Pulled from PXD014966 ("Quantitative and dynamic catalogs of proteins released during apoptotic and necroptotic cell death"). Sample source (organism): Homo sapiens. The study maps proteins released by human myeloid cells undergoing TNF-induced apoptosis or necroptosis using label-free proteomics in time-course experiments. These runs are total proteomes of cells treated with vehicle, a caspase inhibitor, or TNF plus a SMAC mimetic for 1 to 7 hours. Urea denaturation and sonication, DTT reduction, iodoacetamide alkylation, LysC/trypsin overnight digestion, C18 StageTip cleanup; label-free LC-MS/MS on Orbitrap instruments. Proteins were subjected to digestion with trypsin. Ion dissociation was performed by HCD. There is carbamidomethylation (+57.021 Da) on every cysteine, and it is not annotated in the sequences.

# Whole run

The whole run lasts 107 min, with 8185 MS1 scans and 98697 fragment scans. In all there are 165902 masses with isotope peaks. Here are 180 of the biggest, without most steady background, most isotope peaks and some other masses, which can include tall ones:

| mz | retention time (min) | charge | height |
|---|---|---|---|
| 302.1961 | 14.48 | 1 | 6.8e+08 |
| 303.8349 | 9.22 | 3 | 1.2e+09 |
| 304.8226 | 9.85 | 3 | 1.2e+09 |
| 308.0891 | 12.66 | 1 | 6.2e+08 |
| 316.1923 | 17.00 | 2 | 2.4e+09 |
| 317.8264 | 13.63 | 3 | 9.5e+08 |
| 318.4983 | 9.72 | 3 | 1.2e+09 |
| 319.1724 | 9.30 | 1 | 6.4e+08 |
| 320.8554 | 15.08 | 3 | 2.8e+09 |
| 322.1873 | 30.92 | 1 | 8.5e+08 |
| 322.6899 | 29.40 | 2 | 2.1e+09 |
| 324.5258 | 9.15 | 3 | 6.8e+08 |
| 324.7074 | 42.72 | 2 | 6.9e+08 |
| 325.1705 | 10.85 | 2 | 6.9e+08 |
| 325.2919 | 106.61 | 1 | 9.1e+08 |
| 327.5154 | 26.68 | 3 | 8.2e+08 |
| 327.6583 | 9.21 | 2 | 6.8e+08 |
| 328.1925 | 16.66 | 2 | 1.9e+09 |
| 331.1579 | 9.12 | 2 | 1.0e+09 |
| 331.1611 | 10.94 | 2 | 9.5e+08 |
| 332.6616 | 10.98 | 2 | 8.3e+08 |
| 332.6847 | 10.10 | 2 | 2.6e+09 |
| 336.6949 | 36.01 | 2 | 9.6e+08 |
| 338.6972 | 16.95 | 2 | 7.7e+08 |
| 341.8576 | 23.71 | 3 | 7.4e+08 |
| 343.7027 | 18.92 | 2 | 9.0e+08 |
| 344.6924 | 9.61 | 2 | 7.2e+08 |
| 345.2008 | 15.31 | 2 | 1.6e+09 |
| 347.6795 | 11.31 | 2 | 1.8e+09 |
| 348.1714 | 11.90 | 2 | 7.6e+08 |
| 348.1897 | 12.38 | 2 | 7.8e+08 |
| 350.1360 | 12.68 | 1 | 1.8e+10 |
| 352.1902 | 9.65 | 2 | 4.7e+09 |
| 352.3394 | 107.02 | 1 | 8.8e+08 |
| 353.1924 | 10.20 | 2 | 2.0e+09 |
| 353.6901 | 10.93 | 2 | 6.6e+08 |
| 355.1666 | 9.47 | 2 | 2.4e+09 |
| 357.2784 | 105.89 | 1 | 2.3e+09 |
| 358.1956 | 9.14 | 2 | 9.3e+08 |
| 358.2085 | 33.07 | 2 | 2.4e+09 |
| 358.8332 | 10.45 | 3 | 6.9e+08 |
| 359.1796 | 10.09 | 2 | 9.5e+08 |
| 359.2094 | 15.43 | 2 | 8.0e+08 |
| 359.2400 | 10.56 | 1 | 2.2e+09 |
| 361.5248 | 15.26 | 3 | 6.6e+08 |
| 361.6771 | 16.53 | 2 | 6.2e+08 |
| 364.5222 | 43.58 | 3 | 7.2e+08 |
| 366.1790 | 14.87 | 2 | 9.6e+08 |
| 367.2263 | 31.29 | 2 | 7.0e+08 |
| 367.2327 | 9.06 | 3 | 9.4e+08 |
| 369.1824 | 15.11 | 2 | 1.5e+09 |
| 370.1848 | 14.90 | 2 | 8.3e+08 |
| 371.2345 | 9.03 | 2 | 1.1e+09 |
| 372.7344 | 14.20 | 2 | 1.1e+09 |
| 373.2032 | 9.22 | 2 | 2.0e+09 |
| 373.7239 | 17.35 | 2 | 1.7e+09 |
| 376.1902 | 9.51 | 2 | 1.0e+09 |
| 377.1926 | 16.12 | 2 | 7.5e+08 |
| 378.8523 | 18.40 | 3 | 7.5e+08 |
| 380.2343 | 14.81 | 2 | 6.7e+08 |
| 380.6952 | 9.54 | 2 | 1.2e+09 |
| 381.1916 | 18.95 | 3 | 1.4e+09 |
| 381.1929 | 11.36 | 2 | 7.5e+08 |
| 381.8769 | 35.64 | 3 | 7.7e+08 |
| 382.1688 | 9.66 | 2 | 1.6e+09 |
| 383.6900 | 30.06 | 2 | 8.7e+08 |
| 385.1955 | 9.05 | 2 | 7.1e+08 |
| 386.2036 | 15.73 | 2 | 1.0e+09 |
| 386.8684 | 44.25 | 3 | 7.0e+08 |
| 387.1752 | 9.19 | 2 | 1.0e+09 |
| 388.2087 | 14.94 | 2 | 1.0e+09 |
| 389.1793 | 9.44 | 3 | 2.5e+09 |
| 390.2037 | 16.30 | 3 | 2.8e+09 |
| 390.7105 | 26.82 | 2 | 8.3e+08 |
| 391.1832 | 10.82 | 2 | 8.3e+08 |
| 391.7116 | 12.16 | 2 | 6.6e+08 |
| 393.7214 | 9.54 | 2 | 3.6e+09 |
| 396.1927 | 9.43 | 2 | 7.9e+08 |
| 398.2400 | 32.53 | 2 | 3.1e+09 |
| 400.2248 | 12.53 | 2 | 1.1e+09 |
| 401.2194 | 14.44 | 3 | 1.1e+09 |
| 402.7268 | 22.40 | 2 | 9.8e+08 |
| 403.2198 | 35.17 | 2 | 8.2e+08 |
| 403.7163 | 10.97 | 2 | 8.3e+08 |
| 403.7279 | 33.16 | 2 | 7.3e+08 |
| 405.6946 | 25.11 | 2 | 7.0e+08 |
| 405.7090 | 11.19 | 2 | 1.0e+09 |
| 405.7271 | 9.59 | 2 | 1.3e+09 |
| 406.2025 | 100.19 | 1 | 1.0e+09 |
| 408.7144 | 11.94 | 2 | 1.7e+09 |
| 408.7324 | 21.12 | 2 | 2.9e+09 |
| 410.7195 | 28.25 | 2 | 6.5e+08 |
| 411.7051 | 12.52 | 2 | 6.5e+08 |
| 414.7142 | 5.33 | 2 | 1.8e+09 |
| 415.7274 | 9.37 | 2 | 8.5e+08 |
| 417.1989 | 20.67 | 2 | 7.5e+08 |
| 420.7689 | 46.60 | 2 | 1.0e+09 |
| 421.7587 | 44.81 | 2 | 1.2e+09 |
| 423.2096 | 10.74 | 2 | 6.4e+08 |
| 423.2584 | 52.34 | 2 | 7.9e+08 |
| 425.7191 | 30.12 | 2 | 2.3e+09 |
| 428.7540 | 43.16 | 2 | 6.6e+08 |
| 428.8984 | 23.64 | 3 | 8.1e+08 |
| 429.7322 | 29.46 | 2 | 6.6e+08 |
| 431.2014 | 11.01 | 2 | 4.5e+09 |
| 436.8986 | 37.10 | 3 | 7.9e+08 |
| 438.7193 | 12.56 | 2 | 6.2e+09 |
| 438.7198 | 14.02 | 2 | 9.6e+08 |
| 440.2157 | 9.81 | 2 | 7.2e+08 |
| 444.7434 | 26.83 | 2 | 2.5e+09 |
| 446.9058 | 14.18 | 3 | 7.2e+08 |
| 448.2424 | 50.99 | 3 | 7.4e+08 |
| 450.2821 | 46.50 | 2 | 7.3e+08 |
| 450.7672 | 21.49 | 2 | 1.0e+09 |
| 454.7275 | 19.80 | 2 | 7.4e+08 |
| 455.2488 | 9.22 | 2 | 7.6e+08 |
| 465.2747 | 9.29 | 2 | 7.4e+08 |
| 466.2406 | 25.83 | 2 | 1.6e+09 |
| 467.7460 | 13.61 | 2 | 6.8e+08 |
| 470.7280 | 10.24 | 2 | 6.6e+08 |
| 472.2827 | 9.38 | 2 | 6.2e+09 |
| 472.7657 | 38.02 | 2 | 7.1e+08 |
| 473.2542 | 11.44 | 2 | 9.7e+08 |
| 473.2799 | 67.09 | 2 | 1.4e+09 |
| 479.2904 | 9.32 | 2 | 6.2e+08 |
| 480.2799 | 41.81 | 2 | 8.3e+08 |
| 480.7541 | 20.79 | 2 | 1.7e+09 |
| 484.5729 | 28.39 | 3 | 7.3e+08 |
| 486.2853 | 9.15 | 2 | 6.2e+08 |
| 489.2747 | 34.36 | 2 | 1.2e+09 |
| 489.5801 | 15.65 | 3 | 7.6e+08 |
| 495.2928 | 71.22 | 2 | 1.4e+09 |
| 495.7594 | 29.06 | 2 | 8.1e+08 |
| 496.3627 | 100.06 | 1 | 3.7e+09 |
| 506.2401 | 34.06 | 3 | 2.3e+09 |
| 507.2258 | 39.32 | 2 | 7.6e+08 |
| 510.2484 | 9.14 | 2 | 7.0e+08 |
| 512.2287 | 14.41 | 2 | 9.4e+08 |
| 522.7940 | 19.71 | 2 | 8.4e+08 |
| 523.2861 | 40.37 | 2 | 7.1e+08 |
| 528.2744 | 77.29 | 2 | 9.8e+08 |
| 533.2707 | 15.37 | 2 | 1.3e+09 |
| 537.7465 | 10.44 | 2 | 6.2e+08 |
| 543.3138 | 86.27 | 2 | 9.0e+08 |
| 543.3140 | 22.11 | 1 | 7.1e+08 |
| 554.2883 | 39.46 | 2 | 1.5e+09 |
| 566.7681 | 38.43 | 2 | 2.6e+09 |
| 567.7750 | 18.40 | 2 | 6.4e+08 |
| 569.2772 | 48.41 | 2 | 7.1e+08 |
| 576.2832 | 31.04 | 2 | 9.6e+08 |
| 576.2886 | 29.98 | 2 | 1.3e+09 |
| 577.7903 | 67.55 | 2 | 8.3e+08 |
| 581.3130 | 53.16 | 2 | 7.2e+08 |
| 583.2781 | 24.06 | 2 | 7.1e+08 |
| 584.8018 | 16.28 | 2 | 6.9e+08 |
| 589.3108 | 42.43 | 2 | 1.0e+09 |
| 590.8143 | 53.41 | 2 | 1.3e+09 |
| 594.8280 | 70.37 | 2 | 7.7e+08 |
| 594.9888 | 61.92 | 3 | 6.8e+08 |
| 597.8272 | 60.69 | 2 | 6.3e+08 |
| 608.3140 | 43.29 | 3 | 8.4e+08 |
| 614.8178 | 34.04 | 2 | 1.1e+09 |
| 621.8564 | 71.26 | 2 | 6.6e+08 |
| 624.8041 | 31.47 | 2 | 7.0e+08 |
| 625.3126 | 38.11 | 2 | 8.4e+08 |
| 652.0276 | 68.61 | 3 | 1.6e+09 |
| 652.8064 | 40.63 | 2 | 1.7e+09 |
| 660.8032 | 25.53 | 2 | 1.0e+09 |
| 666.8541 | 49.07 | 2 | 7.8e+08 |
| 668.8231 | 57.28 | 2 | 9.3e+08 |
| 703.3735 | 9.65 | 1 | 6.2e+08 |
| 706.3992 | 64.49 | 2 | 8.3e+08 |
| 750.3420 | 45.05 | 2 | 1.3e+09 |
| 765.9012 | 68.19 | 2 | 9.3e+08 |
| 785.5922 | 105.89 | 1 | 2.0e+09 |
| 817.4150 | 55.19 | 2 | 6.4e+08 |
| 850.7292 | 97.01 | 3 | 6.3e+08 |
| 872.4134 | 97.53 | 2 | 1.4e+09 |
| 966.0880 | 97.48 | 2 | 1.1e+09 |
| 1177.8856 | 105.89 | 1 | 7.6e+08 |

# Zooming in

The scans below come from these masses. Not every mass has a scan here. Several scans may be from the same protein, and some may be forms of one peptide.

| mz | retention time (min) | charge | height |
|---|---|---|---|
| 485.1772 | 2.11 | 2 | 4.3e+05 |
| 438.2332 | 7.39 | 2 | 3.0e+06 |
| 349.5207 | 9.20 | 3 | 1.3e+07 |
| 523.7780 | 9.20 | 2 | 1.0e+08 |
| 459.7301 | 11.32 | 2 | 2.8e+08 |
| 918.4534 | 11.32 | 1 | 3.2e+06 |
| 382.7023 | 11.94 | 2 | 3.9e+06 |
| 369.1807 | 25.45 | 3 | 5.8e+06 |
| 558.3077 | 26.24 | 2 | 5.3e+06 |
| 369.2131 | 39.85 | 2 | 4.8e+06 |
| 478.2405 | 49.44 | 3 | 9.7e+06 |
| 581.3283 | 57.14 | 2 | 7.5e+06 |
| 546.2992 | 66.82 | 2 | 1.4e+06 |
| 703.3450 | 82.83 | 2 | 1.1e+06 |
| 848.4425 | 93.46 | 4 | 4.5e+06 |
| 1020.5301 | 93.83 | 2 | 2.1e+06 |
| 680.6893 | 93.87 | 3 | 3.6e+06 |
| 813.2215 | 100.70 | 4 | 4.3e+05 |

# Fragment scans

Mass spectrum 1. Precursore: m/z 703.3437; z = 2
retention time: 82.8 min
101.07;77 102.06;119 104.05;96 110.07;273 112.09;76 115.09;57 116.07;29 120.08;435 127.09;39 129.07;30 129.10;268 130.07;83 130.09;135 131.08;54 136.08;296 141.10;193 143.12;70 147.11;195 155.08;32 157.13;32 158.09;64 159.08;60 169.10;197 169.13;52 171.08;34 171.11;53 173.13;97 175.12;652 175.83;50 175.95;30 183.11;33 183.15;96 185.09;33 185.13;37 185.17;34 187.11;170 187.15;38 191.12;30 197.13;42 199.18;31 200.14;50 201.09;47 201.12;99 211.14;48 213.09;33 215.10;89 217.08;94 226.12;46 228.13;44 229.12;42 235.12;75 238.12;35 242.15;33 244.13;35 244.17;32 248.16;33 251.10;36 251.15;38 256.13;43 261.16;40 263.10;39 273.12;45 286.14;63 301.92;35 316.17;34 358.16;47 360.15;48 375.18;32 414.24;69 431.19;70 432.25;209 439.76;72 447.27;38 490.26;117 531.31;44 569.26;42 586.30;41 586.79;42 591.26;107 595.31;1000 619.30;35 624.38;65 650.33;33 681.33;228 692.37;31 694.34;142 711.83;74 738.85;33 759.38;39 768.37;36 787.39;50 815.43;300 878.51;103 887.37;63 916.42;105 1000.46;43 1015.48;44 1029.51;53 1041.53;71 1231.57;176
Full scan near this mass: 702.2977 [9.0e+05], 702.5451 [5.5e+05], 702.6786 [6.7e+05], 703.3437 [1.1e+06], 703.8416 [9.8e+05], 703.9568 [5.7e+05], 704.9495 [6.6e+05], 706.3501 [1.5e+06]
Shortlist:
1) TDMSRPVELSDR | very strong
From: T-complex protein 1 subunit delta (CCT4, P50991)
Ion assignments: 102.06 -> immonium E, 104.05 -> immonium M, 112.09 -> immonium R-NH3, 158.09 -> y1-NH3, 175.12 -> y1, 217.08 -> b2, 273.12 -> y2-NH3, 360.15 -> y3-NH3, 375.18 -> int. MSR, 490.26 -> y4, 586.30 -> y10-H2O²⁺, 586.79 -> y10-NH3²⁺, 591.26 -> b5, 595.31 -> y10²⁺, 619.30 -> y5, 694.34 -> precursor-H2O²⁺, 815.43 -> y7, 916.42 -> b8, 1029.51 -> b9, 1041.53 -> y9-NH3, 1231.57 -> b11

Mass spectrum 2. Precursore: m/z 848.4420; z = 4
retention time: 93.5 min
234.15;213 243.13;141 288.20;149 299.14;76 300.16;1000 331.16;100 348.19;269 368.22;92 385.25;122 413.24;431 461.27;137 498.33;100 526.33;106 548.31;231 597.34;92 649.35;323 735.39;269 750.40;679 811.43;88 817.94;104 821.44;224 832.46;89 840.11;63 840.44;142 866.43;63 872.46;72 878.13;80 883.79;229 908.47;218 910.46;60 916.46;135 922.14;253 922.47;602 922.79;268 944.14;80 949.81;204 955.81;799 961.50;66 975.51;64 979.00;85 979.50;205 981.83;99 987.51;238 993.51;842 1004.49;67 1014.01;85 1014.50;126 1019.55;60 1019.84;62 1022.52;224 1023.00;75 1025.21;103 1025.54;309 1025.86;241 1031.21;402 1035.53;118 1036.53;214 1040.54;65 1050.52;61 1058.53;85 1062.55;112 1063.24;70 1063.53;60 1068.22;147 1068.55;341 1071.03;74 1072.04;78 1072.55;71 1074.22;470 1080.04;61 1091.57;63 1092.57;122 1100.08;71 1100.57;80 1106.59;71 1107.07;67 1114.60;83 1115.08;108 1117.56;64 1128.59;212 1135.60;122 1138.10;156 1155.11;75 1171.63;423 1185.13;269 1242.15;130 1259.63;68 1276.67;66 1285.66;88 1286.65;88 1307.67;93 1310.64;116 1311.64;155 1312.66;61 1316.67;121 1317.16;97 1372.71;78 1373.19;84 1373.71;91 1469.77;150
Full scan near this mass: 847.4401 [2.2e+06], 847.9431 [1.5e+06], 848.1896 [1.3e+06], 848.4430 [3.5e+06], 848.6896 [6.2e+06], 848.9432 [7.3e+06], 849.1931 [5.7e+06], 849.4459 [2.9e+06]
Shortlist:
1) GIEILTDMSRPVELSDRETLLNSATTSLNSK | very strong
From: T-complex protein 1 subunit delta (CCT4, P50991)
Ion assignments: 234.15 -> y2, 243.13 -> int. IE, 300.16 -> b3, 331.16 -> y3-NH3, 348.19 -> y3, 385.25 -> a4, 413.24 -> b4, 461.27 -> y4, 498.33 -> a5, 526.33 -> b5, 548.31 -> y5, 649.35 -> y6, 750.40 -> y7, 817.94 -> y15²⁺, 821.44 -> y8, 840.11 -> y23³⁺, 840.44 -> y23³⁺ iso1, 883.79 -> y24³⁺, 908.47 -> y9, 910.46 -> y17-NH3²⁺, 922.14 -> y25³⁺, 922.47 -> y25³⁺ iso1, 955.81 -> y26³⁺, 975.51 -> y18²⁺, 993.51 -> y27³⁺, 1004.49 -> y10-H2O, 1022.52 -> y10, 1031.21 -> y28³⁺, 1063.53 -> b19-NH3²⁺, 1072.04 -> b19²⁺, 1074.22 -> y29³⁺, 1128.59 -> b20²⁺, 1135.60 -> y11, 1138.10 -> y21²⁺, 1185.13 -> b21²⁺, 1242.15 -> b22²⁺, 1276.67 -> b23-H2O²⁺, 1285.66 -> b23²⁺, 1312.66 -> b24-NH3²⁺, 1316.67 -> y24-NH3²⁺

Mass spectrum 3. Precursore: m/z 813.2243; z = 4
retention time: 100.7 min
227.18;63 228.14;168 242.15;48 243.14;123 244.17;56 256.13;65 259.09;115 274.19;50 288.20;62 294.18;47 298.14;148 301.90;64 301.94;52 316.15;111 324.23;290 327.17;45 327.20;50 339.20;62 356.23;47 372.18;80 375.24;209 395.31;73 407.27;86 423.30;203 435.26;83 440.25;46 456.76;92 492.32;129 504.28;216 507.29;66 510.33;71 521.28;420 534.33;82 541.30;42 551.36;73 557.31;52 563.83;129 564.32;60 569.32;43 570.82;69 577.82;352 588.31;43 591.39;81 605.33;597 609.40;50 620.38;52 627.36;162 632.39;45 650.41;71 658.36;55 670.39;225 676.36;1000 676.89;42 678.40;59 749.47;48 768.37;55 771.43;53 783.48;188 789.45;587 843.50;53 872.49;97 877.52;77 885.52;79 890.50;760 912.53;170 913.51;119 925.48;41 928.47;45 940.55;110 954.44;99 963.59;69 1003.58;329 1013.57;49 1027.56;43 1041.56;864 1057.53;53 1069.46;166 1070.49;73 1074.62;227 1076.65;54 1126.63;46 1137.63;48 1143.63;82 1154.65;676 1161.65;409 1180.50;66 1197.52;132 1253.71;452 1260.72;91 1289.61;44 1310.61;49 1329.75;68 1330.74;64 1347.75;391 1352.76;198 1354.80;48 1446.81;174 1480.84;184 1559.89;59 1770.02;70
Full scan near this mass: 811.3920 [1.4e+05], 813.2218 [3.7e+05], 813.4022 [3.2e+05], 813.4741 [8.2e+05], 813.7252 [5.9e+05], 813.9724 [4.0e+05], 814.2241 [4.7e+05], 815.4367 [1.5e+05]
Shortlist:
1) KGGISNILEELVVQPLLVSVSALTLATETVR | very strong
From: T-complex protein 1 subunit delta (CCT4, P50991)
Ion assignments: 227.18 -> int. IL, 228.14 -> int. NI, 243.14 -> int. LE, 259.09 -> int. EE, 274.19 -> y2, 324.23 -> int. PLL, 327.20 -> int. VVQ, 339.20 -> b4-NH3, 356.23 -> b4, 372.18 -> int. LEE, 375.24 -> y3, 423.30 -> int. PLLV, 456.76 -> b9²⁺, 504.28 -> y4, 510.33 -> int. PLLVS, 521.28 -> b10²⁺, 577.82 -> b11²⁺, 588.31 -> y5-NH3, 605.33 -> y5, 609.40 -> int. PLLVSV, 627.36 -> b12²⁺, 658.36 -> y6-H2O, 670.39 -> b7, 676.36 -> y6, 676.89 -> b13²⁺, 783.48 -> b8, 789.45 -> y7, 872.49 -> y8-H2O, 885.52 -> y17²⁺, 890.50 -> y8, 912.53 -> b9, 940.55 -> y18-H2O²⁺, 1003.58 -> y9, 1041.56 -> b10, 1074.62 -> y10, 1143.63 -> y11-H2O, 1154.65 -> b11, 1161.65 -> y11, 1253.71 -> b12, 1260.72 -> y12, 1329.75 -> y13-H2O, 1330.74 -> y13-NH3, 1347.75 -> y13, 1446.81 -> y14, 1480.84 -> b14, 1559.89 -> y15

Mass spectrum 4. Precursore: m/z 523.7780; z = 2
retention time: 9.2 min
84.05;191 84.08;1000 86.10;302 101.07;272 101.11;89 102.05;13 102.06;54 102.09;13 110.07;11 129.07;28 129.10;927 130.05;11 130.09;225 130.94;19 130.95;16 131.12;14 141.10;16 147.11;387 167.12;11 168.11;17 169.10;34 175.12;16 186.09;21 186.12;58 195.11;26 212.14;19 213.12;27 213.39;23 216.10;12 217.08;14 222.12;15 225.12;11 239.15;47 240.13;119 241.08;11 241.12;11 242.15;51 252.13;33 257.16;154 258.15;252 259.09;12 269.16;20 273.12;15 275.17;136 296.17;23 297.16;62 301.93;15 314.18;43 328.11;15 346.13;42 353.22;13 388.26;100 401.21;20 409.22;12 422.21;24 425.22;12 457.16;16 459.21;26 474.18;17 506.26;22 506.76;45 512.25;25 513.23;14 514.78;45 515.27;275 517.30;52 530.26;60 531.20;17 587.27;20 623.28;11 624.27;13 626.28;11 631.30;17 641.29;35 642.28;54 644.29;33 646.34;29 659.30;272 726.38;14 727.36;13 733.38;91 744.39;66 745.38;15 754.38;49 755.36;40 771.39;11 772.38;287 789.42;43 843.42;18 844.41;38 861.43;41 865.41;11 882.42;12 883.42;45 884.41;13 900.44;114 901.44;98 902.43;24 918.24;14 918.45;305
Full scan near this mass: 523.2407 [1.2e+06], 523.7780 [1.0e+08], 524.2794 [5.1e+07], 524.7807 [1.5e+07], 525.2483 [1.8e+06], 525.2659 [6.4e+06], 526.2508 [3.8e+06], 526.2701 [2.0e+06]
Shortlist:
1) KGQSEEIQK | very strong
From: Large ribosomal subunit protein eL24 (RPL24, P83731)
Ion assignments: 84.05 -> immonium E-H2O, 84.08 -> immonium K-NH3, 86.10 -> immonium L/I, 101.07 -> immonium Q, 101.11 -> a1, 102.06 -> immonium E, 129.10 -> y1-H2O, 130.09 -> y1-NH3, 147.11 -> y1, 168.11 -> b2-H2O, 169.10 -> b2-NH3, 186.09 -> int. GQ, 186.12 -> b2, 216.10 -> int. QS, 217.08 -> int. SE, 241.08 -> int. EE-H2O, 242.15 -> int. IQ, 257.16 -> y2-H2O, 258.15 -> y2-NH3, 259.09 -> int. EE, 273.12 -> int. GQS, 275.17 -> y2, 296.17 -> b3-H2O, 297.16 -> b3-NH3, 314.18 -> b3, 328.11 -> int. SEE-H2O, 346.13 -> int. SEE, 388.26 -> y3, 401.21 -> b4, 422.21 -> y7-H2O²⁺, 459.21 -> int. SEEI, 474.18 -> int. QSEE, 512.25 -> b5-H2O, 513.23 -> b5-NH3, 514.78 -> precursor-H2O²⁺, 515.27 -> precursor-NH3²⁺, 517.30 -> y4, 530.26 -> b5, 631.30 -> a6, 641.29 -> b6-H2O, 642.28 -> b6-NH3, 646.34 -> y5, 659.30 -> b6, 733.38 -> y6, 744.39 -> a7, 754.38 -> b7-H2O, 755.36 -> b7-NH3, 772.38 -> b7, 843.42 -> y7-H2O, 844.41 -> y7-NH3, 861.43 -> y7, 883.42 -> b8-NH3, 900.44 -> b8, 918.45 -> y8

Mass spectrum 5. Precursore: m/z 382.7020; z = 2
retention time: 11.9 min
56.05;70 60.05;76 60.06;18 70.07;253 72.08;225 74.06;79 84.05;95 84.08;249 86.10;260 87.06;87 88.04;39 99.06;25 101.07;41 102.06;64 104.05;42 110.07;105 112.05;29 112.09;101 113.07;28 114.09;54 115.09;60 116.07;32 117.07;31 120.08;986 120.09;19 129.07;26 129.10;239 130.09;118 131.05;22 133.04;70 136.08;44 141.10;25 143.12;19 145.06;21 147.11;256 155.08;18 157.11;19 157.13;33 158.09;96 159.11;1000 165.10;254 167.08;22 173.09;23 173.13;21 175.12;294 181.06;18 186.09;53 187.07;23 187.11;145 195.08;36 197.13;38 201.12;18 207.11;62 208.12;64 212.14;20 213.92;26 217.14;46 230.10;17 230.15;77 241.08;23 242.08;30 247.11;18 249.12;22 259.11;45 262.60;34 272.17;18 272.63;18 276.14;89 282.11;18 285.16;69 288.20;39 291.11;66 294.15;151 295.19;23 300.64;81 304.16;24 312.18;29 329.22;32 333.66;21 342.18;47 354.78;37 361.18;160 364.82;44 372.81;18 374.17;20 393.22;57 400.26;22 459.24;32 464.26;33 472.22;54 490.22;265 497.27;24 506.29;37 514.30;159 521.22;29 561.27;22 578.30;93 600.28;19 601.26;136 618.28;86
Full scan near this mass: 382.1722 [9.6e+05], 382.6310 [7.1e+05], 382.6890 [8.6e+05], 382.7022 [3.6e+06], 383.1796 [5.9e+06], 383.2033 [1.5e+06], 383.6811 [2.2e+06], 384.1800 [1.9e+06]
Shortlist:
1) SVNAVM[Oxidation]K | strong
From: T-complex protein 1 subunit delta (CCT4, P50991)
Ion assignments: 60.05 -> a1, 72.08 -> immonium V, 84.08 -> immonium K-NH3, 87.06 -> immonium N, 104.05 -> immonium M, 129.10 -> y1-H2O, 130.09 -> y1-NH3, 147.11 -> y1, 159.11 -> a2, 187.11 -> b2, 230.15 -> y2-CH4SO, 285.16 -> int. VNA, 294.15 -> y2, 329.22 -> y3-CH4SO, 393.22 -> y3, 400.26 -> y4-CH4SO, 464.26 -> y4, 514.30 -> y5-CH4SO, 561.27 -> y5-NH3, 578.30 -> y5

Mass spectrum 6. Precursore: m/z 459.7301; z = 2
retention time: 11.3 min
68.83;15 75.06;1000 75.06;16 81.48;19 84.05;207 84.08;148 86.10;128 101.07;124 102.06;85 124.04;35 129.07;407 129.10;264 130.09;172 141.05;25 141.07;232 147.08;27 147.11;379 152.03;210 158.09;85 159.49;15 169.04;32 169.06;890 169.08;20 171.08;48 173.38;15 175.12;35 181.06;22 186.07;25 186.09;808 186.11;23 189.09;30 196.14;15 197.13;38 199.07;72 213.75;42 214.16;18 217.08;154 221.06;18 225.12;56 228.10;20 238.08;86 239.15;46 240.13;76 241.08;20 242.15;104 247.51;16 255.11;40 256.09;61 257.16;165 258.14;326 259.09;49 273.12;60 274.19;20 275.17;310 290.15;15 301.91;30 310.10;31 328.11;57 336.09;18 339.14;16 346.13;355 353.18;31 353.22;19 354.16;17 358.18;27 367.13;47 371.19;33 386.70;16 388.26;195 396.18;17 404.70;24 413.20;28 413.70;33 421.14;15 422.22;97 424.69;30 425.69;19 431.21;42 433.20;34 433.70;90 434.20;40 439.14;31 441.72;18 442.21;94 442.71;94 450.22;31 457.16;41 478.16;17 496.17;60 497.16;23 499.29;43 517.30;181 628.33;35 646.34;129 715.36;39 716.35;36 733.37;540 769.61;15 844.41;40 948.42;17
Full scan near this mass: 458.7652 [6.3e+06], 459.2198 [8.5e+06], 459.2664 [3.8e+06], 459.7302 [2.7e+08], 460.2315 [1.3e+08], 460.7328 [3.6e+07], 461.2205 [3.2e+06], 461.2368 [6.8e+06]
Compared with scan 4, the neutral mass is about 128.10 Da lighter. Recurring here: that scan's y1, y2, y3, y4, y5 and y6. Shifted by that mass: that scan's b3 to 186.09 (b2 here), b4 to 273.12 (b3 here).
Shortlist:
1) GQSEEIQK | very strong
From: Large ribosomal subunit protein eL24 (RPL24, P83731)
Ion assignments: 84.05 -> immonium E-H2O, 84.08 -> immonium K-NH3, 86.10 -> immonium L/I, 101.07 -> immonium Q, 102.06 -> immonium E, 129.10 -> y1-H2O, 130.09 -> y1-NH3, 147.11 -> y1, 158.09 -> a2, 169.06 -> b2-NH3, 186.09 -> b2, 189.09 -> int. SE-CO, 199.07 -> int. SE-H2O, 214.16 -> int. IQ-CO, 217.08 -> int. SE, 241.08 -> int. EE-H2O, 242.15 -> int. IQ, 255.11 -> b3-H2O, 256.09 -> b3-NH3, 257.16 -> y2-H2O, 258.14 -> y2-NH3, 259.09 -> int. EE, 273.12 -> b3, 275.17 -> y2, 328.11 -> int. SEE-H2O, 346.13 -> int. SEE, 353.18 -> int. EIQ-H2O, 358.18 -> y6-H2O²⁺, 371.19 -> int. EIQ, 388.26 -> y3, 422.22 -> y7-H2O²⁺, 499.29 -> y4-H2O, 517.30 -> y4, 628.33 -> y5-H2O, 646.34 -> y5, 715.36 -> y6-H2O, 716.35 -> y6-NH3, 733.37 -> y6, 844.41 -> y7-NH3

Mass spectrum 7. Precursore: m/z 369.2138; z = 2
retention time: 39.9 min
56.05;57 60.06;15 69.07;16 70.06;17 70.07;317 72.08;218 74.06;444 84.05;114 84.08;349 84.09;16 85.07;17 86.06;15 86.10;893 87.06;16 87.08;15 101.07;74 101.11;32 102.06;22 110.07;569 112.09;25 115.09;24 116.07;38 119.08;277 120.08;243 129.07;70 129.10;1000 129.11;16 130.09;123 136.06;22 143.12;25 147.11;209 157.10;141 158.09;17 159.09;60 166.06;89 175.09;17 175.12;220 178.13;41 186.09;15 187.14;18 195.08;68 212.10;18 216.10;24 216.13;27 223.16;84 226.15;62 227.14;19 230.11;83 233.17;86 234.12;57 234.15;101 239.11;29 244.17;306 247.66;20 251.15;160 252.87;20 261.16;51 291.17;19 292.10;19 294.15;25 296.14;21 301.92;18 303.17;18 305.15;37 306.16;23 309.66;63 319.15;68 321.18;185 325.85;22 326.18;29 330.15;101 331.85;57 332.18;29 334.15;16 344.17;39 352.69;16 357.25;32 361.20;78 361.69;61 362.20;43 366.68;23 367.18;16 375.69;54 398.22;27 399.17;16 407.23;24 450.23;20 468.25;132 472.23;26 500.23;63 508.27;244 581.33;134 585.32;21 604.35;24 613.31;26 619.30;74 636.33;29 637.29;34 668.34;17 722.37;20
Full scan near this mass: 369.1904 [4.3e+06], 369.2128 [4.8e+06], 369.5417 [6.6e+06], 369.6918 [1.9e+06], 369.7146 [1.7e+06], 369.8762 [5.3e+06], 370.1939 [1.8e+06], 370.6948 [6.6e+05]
Shortlist:
1) GVLFSSK | very strong
From: A-kinase anchor protein 1, mitochondrial (AKAP1, Q92667)
Ion assignments: 72.08 -> immonium V, 84.08 -> immonium K-NH3, 86.10 -> immonium L/I, 101.11 -> immonium K, 120.08 -> immonium F, 129.10 -> a2, 130.09 -> y1-NH3, 147.11 -> y1, 157.10 -> b2, 216.13 -> y2-H2O, 234.15 -> y2, 291.17 -> y5²⁺, 303.17 -> y3-H2O, 321.18 -> y3, 450.23 -> y4-H2O, 468.25 -> y4, 581.33 -> y5

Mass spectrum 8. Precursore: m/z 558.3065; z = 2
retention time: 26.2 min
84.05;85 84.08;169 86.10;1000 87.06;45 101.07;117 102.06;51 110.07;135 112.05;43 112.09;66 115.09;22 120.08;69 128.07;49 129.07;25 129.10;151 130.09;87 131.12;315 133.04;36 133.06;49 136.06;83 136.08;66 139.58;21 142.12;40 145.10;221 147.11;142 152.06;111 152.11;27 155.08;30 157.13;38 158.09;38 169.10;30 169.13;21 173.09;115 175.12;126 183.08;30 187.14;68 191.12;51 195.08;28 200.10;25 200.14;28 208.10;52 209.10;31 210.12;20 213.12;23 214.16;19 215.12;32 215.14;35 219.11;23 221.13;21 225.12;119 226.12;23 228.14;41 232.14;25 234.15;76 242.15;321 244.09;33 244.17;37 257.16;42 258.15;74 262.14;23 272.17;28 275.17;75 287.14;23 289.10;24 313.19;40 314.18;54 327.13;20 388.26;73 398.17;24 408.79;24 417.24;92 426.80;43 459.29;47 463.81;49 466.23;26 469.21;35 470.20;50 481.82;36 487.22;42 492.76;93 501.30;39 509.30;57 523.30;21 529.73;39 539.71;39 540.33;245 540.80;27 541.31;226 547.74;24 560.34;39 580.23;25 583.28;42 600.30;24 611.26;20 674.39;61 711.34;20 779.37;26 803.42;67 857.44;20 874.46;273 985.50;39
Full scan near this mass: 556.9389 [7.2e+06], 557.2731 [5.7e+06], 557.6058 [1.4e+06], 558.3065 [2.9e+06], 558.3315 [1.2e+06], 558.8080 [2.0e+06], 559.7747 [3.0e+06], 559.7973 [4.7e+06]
Shortlist:
1) LQAENTALQK | very strong
From: GRIP1-associated protein 1 (GRIPAP1, Q4V328)
Ion assignments: 84.05 -> immonium E-H2O, 84.08 -> immonium K-NH3, 86.10 -> immonium L/I, 87.06 -> immonium N, 101.07 -> immonium Q, 102.06 -> immonium E, 129.10 -> y1-H2O, 130.09 -> y1-NH3, 147.11 -> y1, 214.16 -> a2, 225.12 -> b2-NH3, 242.15 -> b2, 257.16 -> y2-H2O, 258.15 -> y2-NH3, 275.17 -> y2, 287.14 -> int. NTA, 313.19 -> b3, 388.26 -> y3, 459.29 -> y4, 492.76 -> y9-H2O²⁺, 560.34 -> y5, 674.39 -> y6, 711.34 -> b7-NH3, 803.42 -> y7, 857.44 -> y8-NH3, 874.46 -> y8, 985.50 -> y9-NH3

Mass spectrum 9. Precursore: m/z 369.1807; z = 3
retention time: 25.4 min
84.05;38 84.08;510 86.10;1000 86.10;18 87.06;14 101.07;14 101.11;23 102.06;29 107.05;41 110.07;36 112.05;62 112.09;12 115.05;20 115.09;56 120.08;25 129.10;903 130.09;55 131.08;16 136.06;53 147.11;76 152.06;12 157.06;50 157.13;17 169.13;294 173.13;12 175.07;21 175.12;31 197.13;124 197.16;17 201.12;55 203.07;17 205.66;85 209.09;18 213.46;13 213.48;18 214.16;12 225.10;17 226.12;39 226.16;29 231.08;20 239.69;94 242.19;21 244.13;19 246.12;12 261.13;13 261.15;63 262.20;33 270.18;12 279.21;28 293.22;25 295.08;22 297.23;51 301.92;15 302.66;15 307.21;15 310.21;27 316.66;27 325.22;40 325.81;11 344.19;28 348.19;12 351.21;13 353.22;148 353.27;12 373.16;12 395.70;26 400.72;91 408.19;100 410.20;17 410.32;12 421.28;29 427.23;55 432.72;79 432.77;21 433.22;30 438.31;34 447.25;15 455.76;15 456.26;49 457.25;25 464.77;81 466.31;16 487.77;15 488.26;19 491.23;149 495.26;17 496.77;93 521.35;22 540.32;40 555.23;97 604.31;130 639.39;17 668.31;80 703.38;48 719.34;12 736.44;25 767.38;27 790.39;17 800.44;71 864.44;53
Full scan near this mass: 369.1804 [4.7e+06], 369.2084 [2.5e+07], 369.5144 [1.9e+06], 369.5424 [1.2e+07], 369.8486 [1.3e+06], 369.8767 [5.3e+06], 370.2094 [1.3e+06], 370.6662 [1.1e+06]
Shortlist:
1) SDIASHFSNK | very strong
From: Activity-dependent neuroprotector homeobox protein (ADNP, Q9H2P0)
Ion assignments: 84.08 -> immonium K-NH3, 86.10 -> immonium L/I, 87.06 -> immonium N, 101.11 -> immonium K, 110.07 -> immonium H, 120.08 -> immonium F, 129.10 -> y1-H2O, 130.09 -> y1-NH3, 131.08 -> y2²⁺, 147.11 -> y1, 175.07 -> a2, 203.07 -> b2, 244.13 -> y2-NH3, 261.15 -> y2, 316.66 -> y5²⁺, 348.19 -> y3, 395.70 -> y7²⁺, 495.26 -> y4, 719.34 -> y6, 790.39 -> y7
Probably co-isolated: IKPVLM[Oxidation]M[Oxidation]NK/3 at m/z 369.21, with 242.19 -> b2, 408.19 -> y3, 438.31 -> b4, 555.23 -> y4, 668.31 -> y5, 767.38 -> y6, 864.44 -> y7

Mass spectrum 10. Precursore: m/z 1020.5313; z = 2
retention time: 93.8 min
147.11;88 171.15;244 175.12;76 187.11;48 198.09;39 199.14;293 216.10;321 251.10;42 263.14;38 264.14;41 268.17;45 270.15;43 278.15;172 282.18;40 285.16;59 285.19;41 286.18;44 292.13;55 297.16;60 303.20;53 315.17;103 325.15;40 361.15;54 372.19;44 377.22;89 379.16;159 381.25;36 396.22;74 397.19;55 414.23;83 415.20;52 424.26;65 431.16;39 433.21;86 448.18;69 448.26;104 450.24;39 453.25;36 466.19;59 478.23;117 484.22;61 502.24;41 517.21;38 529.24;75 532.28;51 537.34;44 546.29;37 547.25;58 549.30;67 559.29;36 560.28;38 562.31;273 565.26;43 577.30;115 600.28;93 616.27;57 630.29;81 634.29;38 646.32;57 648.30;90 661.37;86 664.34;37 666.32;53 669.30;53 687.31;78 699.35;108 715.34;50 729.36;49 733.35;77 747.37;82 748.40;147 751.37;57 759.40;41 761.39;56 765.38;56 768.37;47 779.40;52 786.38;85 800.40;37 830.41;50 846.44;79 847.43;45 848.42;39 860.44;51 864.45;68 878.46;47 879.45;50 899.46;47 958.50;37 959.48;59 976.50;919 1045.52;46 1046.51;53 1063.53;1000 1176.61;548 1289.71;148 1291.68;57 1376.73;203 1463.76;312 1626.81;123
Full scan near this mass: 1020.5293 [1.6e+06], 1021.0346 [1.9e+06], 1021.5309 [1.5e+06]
Shortlist:
1) VVSQYSSLLSPMSVNAVMK | very strong
From: T-complex protein 1 subunit delta (CCT4, P50991)
Ion assignments: 147.11 -> y1, 171.15 -> a2, 187.11 -> int. VS, 198.09 -> int. SQ-H2O, 199.14 -> b2, 216.10 -> int. SQ, 251.10 -> int. YS, 264.14 -> int. QY-CO, 268.17 -> b3-H2O, 278.15 -> y2, 285.16 -> int. VNA, 286.18 -> b3, 292.13 -> int. QY, 297.16 -> int. VSQ-H2O, 315.17 -> int. VSQ, 361.15 -> int. SQY-H2O, 372.19 -> int. SVNA, 377.22 -> y3, 379.16 -> int. SQY, 396.22 -> b4-H2O, 414.23 -> b4, 448.26 -> y4, 466.19 -> int. SQYS, 478.23 -> int. VSQY, 549.30 -> a5, 559.29 -> b5-H2O, 560.28 -> b5-NH3, 562.31 -> y5, 577.30 -> b5, 600.28 -> int. PMSVNA, 646.32 -> b6-H2O, 661.37 -> y6, 664.34 -> b6, 733.35 -> b7-H2O, 748.40 -> y7, 751.37 -> b7, 846.44 -> b8-H2O, 864.45 -> b8, 879.45 -> y8, 958.50 -> y9-H2O, 976.50 -> y9, 1045.52 -> y10-H2O, 1046.51 -> y10-NH3, 1063.53 -> y10, 1176.61 -> y11, 1289.71 -> y12, 1376.73 -> y13, 1463.76 -> y14, 1626.81 -> y15

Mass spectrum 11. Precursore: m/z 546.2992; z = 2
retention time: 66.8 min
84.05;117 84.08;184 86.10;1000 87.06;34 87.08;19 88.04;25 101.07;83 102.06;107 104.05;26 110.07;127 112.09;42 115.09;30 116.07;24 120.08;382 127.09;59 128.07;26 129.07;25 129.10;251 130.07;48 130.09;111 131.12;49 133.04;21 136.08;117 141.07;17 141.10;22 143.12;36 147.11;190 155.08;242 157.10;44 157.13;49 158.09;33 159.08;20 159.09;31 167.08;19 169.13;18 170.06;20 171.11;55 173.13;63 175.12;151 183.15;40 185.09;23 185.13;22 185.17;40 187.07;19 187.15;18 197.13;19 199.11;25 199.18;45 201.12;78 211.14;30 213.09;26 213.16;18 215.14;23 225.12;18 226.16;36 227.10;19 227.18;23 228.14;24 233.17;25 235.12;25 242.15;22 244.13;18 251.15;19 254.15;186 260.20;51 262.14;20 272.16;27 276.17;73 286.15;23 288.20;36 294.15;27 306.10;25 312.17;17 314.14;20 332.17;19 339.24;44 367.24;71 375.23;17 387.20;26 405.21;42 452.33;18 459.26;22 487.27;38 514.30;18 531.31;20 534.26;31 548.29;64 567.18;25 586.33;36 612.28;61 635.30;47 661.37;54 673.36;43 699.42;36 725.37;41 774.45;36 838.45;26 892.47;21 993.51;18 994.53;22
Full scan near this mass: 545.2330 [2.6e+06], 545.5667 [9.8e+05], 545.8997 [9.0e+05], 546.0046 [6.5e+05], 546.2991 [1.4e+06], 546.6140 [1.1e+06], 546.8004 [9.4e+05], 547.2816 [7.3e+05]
Shortlist:
1) PGVLLGFNM[Oxidation]K | very strong
From: Activity-dependent neuroprotector homeobox protein (ADNP, Q9H2P0)
Ion assignments: 84.08 -> immonium K-NH3, 86.10 -> immonium L/I, 87.06 -> immonium N, 104.05 -> immonium M, 120.08 -> immonium F, 127.09 -> a2, 129.10 -> y1-H2O, 130.09 -> y1-NH3, 143.12 -> int. LG-CO, 147.11 -> y1, 155.08 -> b2, 157.10 -> int. GV, 171.11 -> int. LG, 185.17 -> int. VL-CO, 199.18 -> int. LL-CO, 213.16 -> int. VL, 226.16 -> a3, 227.18 -> int. LL, 254.15 -> b3, 294.15 -> y2, 339.24 -> a4, 367.24 -> b4, 548.29 -> y5-CH4SO, 612.28 -> y5, 661.37 -> y6-CH4SO, 725.37 -> y6, 774.45 -> y7-CH4SO, 838.45 -> y7, 994.53 -> y9

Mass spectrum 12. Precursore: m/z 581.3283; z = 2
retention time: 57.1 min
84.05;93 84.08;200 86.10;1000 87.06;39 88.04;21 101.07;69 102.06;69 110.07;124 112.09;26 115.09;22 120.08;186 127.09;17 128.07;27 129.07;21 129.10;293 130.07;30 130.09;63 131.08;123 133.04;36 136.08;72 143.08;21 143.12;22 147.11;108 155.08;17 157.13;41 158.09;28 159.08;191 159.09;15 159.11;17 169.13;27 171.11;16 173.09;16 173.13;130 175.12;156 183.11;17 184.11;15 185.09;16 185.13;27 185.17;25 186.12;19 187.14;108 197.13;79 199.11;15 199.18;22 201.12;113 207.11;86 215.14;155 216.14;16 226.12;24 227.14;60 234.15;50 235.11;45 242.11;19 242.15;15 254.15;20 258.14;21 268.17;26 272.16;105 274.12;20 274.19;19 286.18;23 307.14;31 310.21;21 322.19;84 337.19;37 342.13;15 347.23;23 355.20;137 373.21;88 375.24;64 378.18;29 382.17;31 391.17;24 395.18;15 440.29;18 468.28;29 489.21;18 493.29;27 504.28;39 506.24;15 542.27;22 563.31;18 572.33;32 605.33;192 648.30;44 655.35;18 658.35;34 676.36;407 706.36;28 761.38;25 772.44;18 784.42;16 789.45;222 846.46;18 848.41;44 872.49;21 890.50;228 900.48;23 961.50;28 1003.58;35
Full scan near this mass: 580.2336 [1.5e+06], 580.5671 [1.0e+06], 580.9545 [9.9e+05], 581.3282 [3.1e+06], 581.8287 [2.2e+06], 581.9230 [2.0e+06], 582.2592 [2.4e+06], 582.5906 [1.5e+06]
Compared with scan 3, the neutral mass is about 2088.23 Da lighter. Shared peaks include scan 3's y2, y3, y4, y5, y6, y7, y8 and y9.
Shortlist:
1) SALTLATETVR | very strong
From: T-complex protein 1 subunit delta (CCT4, P50991)
Ion assignments: 84.05 -> immonium E-H2O, 86.10 -> immonium L/I, 102.06 -> immonium E, 112.09 -> immonium R-NH3, 131.08 -> a2, 155.08 -> int. AT-H2O, 157.13 -> int. AL-CO, 158.09 -> y1-NH3, 159.08 -> b2, 173.09 -> int. AT, 173.13 -> int. TV-CO, 175.12 -> y1, 183.11 -> int. TV-H2O, 185.13 -> int. AL, 187.14 -> int. LT-CO, 197.13 -> int. LT-H2O, 201.12 -> int. TV, 215.14 -> int. LT, 254.15 -> b3-H2O, 268.17 -> int. ALT-H2O, 272.16 -> b3, 274.19 -> y2, 286.18 -> int. ALT, 355.20 -> b4-H2O, 373.21 -> b4, 375.24 -> y3, 468.28 -> b5-H2O, 493.29 -> y9-H2O²⁺, 504.28 -> y4, 572.33 -> precursor-H2O²⁺, 605.33 -> y5, 658.35 -> y6-H2O, 676.36 -> y6, 789.45 -> y7, 872.49 -> y8-H2O, 890.50 -> y8, 1003.58 -> y9

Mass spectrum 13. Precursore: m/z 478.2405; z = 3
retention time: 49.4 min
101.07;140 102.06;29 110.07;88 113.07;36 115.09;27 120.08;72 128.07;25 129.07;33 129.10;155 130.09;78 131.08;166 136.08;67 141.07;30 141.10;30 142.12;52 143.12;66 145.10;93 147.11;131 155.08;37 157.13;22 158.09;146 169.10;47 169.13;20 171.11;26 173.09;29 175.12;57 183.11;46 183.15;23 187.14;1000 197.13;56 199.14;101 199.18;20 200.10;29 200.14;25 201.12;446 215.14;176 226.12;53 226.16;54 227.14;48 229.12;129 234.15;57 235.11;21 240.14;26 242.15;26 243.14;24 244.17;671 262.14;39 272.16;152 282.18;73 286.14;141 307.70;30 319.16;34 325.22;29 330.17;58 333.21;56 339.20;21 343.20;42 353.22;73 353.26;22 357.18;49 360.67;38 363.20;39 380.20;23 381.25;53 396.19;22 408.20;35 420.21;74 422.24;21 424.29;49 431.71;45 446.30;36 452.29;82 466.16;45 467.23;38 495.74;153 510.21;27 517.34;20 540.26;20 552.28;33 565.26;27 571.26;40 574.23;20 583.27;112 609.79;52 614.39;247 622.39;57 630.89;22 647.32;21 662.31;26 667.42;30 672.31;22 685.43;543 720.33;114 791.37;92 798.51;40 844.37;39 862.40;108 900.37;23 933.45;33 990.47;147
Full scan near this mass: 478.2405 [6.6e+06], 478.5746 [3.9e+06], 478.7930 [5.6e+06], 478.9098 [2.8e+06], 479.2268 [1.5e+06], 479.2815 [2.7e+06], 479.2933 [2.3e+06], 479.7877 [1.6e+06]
Shortlist:
1) TIDLGAAAHYTGDK | very strong
From: Clathrin interactor 1 (CLINT1, Q14677)
Ion assignments: 110.07 -> immonium H, 129.10 -> y1-H2O, 130.09 -> y1-NH3, 136.08 -> immonium Y, 147.11 -> y1, 187.14 -> a2, 197.13 -> b2-H2O, 200.10 -> int. GAA, 215.14 -> b2, 242.15 -> int. LGA, 262.14 -> y2, 286.14 -> int. DLG, 319.16 -> y3, 330.17 -> b3, 357.18 -> int. DLGA, 360.67 -> y6²⁺, 396.19 -> y7²⁺, 420.21 -> y4, 431.71 -> y8²⁺, 467.23 -> y9²⁺, 495.74 -> y10²⁺, 552.28 -> y11²⁺, 565.26 -> y5-H2O, 583.27 -> y5, 609.79 -> y12²⁺, 720.33 -> y6, 791.37 -> y7, 862.40 -> y8, 933.45 -> y9, 990.47 -> y10

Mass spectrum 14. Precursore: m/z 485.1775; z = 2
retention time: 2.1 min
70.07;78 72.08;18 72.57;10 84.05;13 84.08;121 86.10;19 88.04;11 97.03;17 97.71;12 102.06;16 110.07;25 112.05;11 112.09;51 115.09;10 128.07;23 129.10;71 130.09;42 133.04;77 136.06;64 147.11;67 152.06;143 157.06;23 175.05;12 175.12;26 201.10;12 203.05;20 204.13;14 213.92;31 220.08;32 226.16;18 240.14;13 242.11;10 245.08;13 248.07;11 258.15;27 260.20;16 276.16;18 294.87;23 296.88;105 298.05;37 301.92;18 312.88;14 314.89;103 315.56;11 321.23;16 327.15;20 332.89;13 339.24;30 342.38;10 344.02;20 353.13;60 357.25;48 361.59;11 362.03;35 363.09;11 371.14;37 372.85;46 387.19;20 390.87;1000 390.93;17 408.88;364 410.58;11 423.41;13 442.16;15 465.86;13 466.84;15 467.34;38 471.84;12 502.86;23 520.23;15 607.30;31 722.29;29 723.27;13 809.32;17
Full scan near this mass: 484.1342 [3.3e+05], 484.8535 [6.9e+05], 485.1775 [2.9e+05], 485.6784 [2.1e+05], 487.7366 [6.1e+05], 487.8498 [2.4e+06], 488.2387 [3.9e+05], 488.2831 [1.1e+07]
Shortlist:
1) CSDSDEEK | strong
From: Clathrin interactor 1 (CLINT1, Q14677)
Ion assignments: 84.05 -> immonium E-H2O, 84.08 -> immonium K-NH3, 88.04 -> immonium D, 102.06 -> immonium E, 129.10 -> y1-H2O, 130.09 -> y1-NH3, 133.04 -> a1, 147.11 -> y1, 220.08 -> a2, 248.07 -> b2, 258.15 -> y2-H2O, 276.16 -> y2, 353.13 -> y6-NH3²⁺, 363.09 -> b3, 387.19 -> y3-H2O, 520.23 -> y4, 722.29 -> y6, 809.32 -> y7

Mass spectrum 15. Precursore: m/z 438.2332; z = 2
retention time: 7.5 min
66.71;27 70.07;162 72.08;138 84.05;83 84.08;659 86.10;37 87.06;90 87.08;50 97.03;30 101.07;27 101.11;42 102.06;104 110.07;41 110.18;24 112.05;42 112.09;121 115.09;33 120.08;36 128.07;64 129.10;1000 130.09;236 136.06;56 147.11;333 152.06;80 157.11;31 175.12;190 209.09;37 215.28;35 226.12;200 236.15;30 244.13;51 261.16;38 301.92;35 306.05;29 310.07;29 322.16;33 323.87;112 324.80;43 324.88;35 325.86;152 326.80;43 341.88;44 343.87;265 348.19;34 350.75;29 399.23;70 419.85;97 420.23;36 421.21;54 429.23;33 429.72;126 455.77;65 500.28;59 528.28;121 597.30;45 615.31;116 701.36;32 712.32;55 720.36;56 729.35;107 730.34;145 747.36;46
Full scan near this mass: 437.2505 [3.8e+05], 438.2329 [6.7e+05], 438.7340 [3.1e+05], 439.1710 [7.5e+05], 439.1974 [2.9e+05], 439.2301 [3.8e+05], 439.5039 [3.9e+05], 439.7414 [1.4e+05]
Shortlist:
1) RLEESNK | strong
From: Golgin subfamily A member 3 (GOLGA3, Q08378)
Ion assignments: 84.05 -> immonium E-H2O, 84.08 -> immonium K-NH3, 86.10 -> immonium L/I, 87.06 -> immonium N, 101.11 -> immonium K, 102.06 -> immonium E, 112.09 -> immonium R-NH3, 129.10 -> y1-H2O, 130.09 -> y1-NH3, 147.11 -> y1, 244.13 -> y2-NH3, 261.16 -> y2, 348.19 -> y3, 399.23 -> b3, 429.23 -> precursor-H2O²⁺, 429.72 -> precursor-NH3²⁺, 500.28 -> a4, 528.28 -> b4, 597.30 -> b5-H2O, 615.31 -> b5, 701.36 -> a6, 712.32 -> b6-NH3, 729.35 -> b6

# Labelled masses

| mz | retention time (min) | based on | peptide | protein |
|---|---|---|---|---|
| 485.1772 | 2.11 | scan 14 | CSDSDEEK | CLINT1 |
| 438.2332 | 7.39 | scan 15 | RLEESNK | GOLGA3 |
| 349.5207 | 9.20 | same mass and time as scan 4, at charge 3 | KGQSEEIQK | RPL24 |
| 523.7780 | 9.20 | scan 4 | KGQSEEIQK | RPL24 |
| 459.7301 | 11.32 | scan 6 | GQSEEIQK | RPL24 |
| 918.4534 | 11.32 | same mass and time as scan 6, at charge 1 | GQSEEIQK | RPL24 |
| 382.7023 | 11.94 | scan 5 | SVNAVM[Oxidation]K | CCT4 |
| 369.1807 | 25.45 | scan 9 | SDIASHFSNK | ADNP |
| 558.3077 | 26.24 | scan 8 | LQAENTALQK | GRIPAP1 |
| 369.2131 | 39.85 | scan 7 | GVLFSSK | AKAP1 |
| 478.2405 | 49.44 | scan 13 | TIDLGAAAHYTGDK | CLINT1 |
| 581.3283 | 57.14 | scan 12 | SALTLATETVR | CCT4 |
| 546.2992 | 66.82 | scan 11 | PGVLLGFNM[Oxidation]K | ADNP |
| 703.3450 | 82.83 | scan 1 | TDMSRPVELSDR | CCT4 |
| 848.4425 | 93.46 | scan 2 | GIEILTDMSRPVELSDRETLLNSATTSLNSK | CCT4 |
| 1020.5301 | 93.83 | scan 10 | VVSQYSSLLSPMSVNAVMK | CCT4 |
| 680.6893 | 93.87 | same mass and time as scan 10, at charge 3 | VVSQYSSLLSPMSVNAVMK | CCT4 |
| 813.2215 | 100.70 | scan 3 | KGGISNILEELVVQPLLVSVSALTLATETVR | CCT4 |

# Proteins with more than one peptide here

- Scans 1, 2, 3, 5, 10 and 12: 6 peptides of T-complex protein 1 subunit delta (CCT4, P50991). These scans cover residues 144-193 and 497-527 of its 539 residues.
- Scans 4 and 6: 2 peptides of Large ribosomal subunit protein eL24 (RPL24, P83731). These scans cover residues 61-69 of its 157 residues.
- Scans 9 and 11: 2 peptides of Activity-dependent neuroprotector homeobox protein (ADNP, Q9H2P0). These scans cover residues 798-807 and 820-829 of its 1102 residues.
- Scans 13 and 14: 2 peptides of Clathrin interactor 1 (CLINT1, Q14677). These scans cover residues 231-238 and 284-297 of its 625 residues.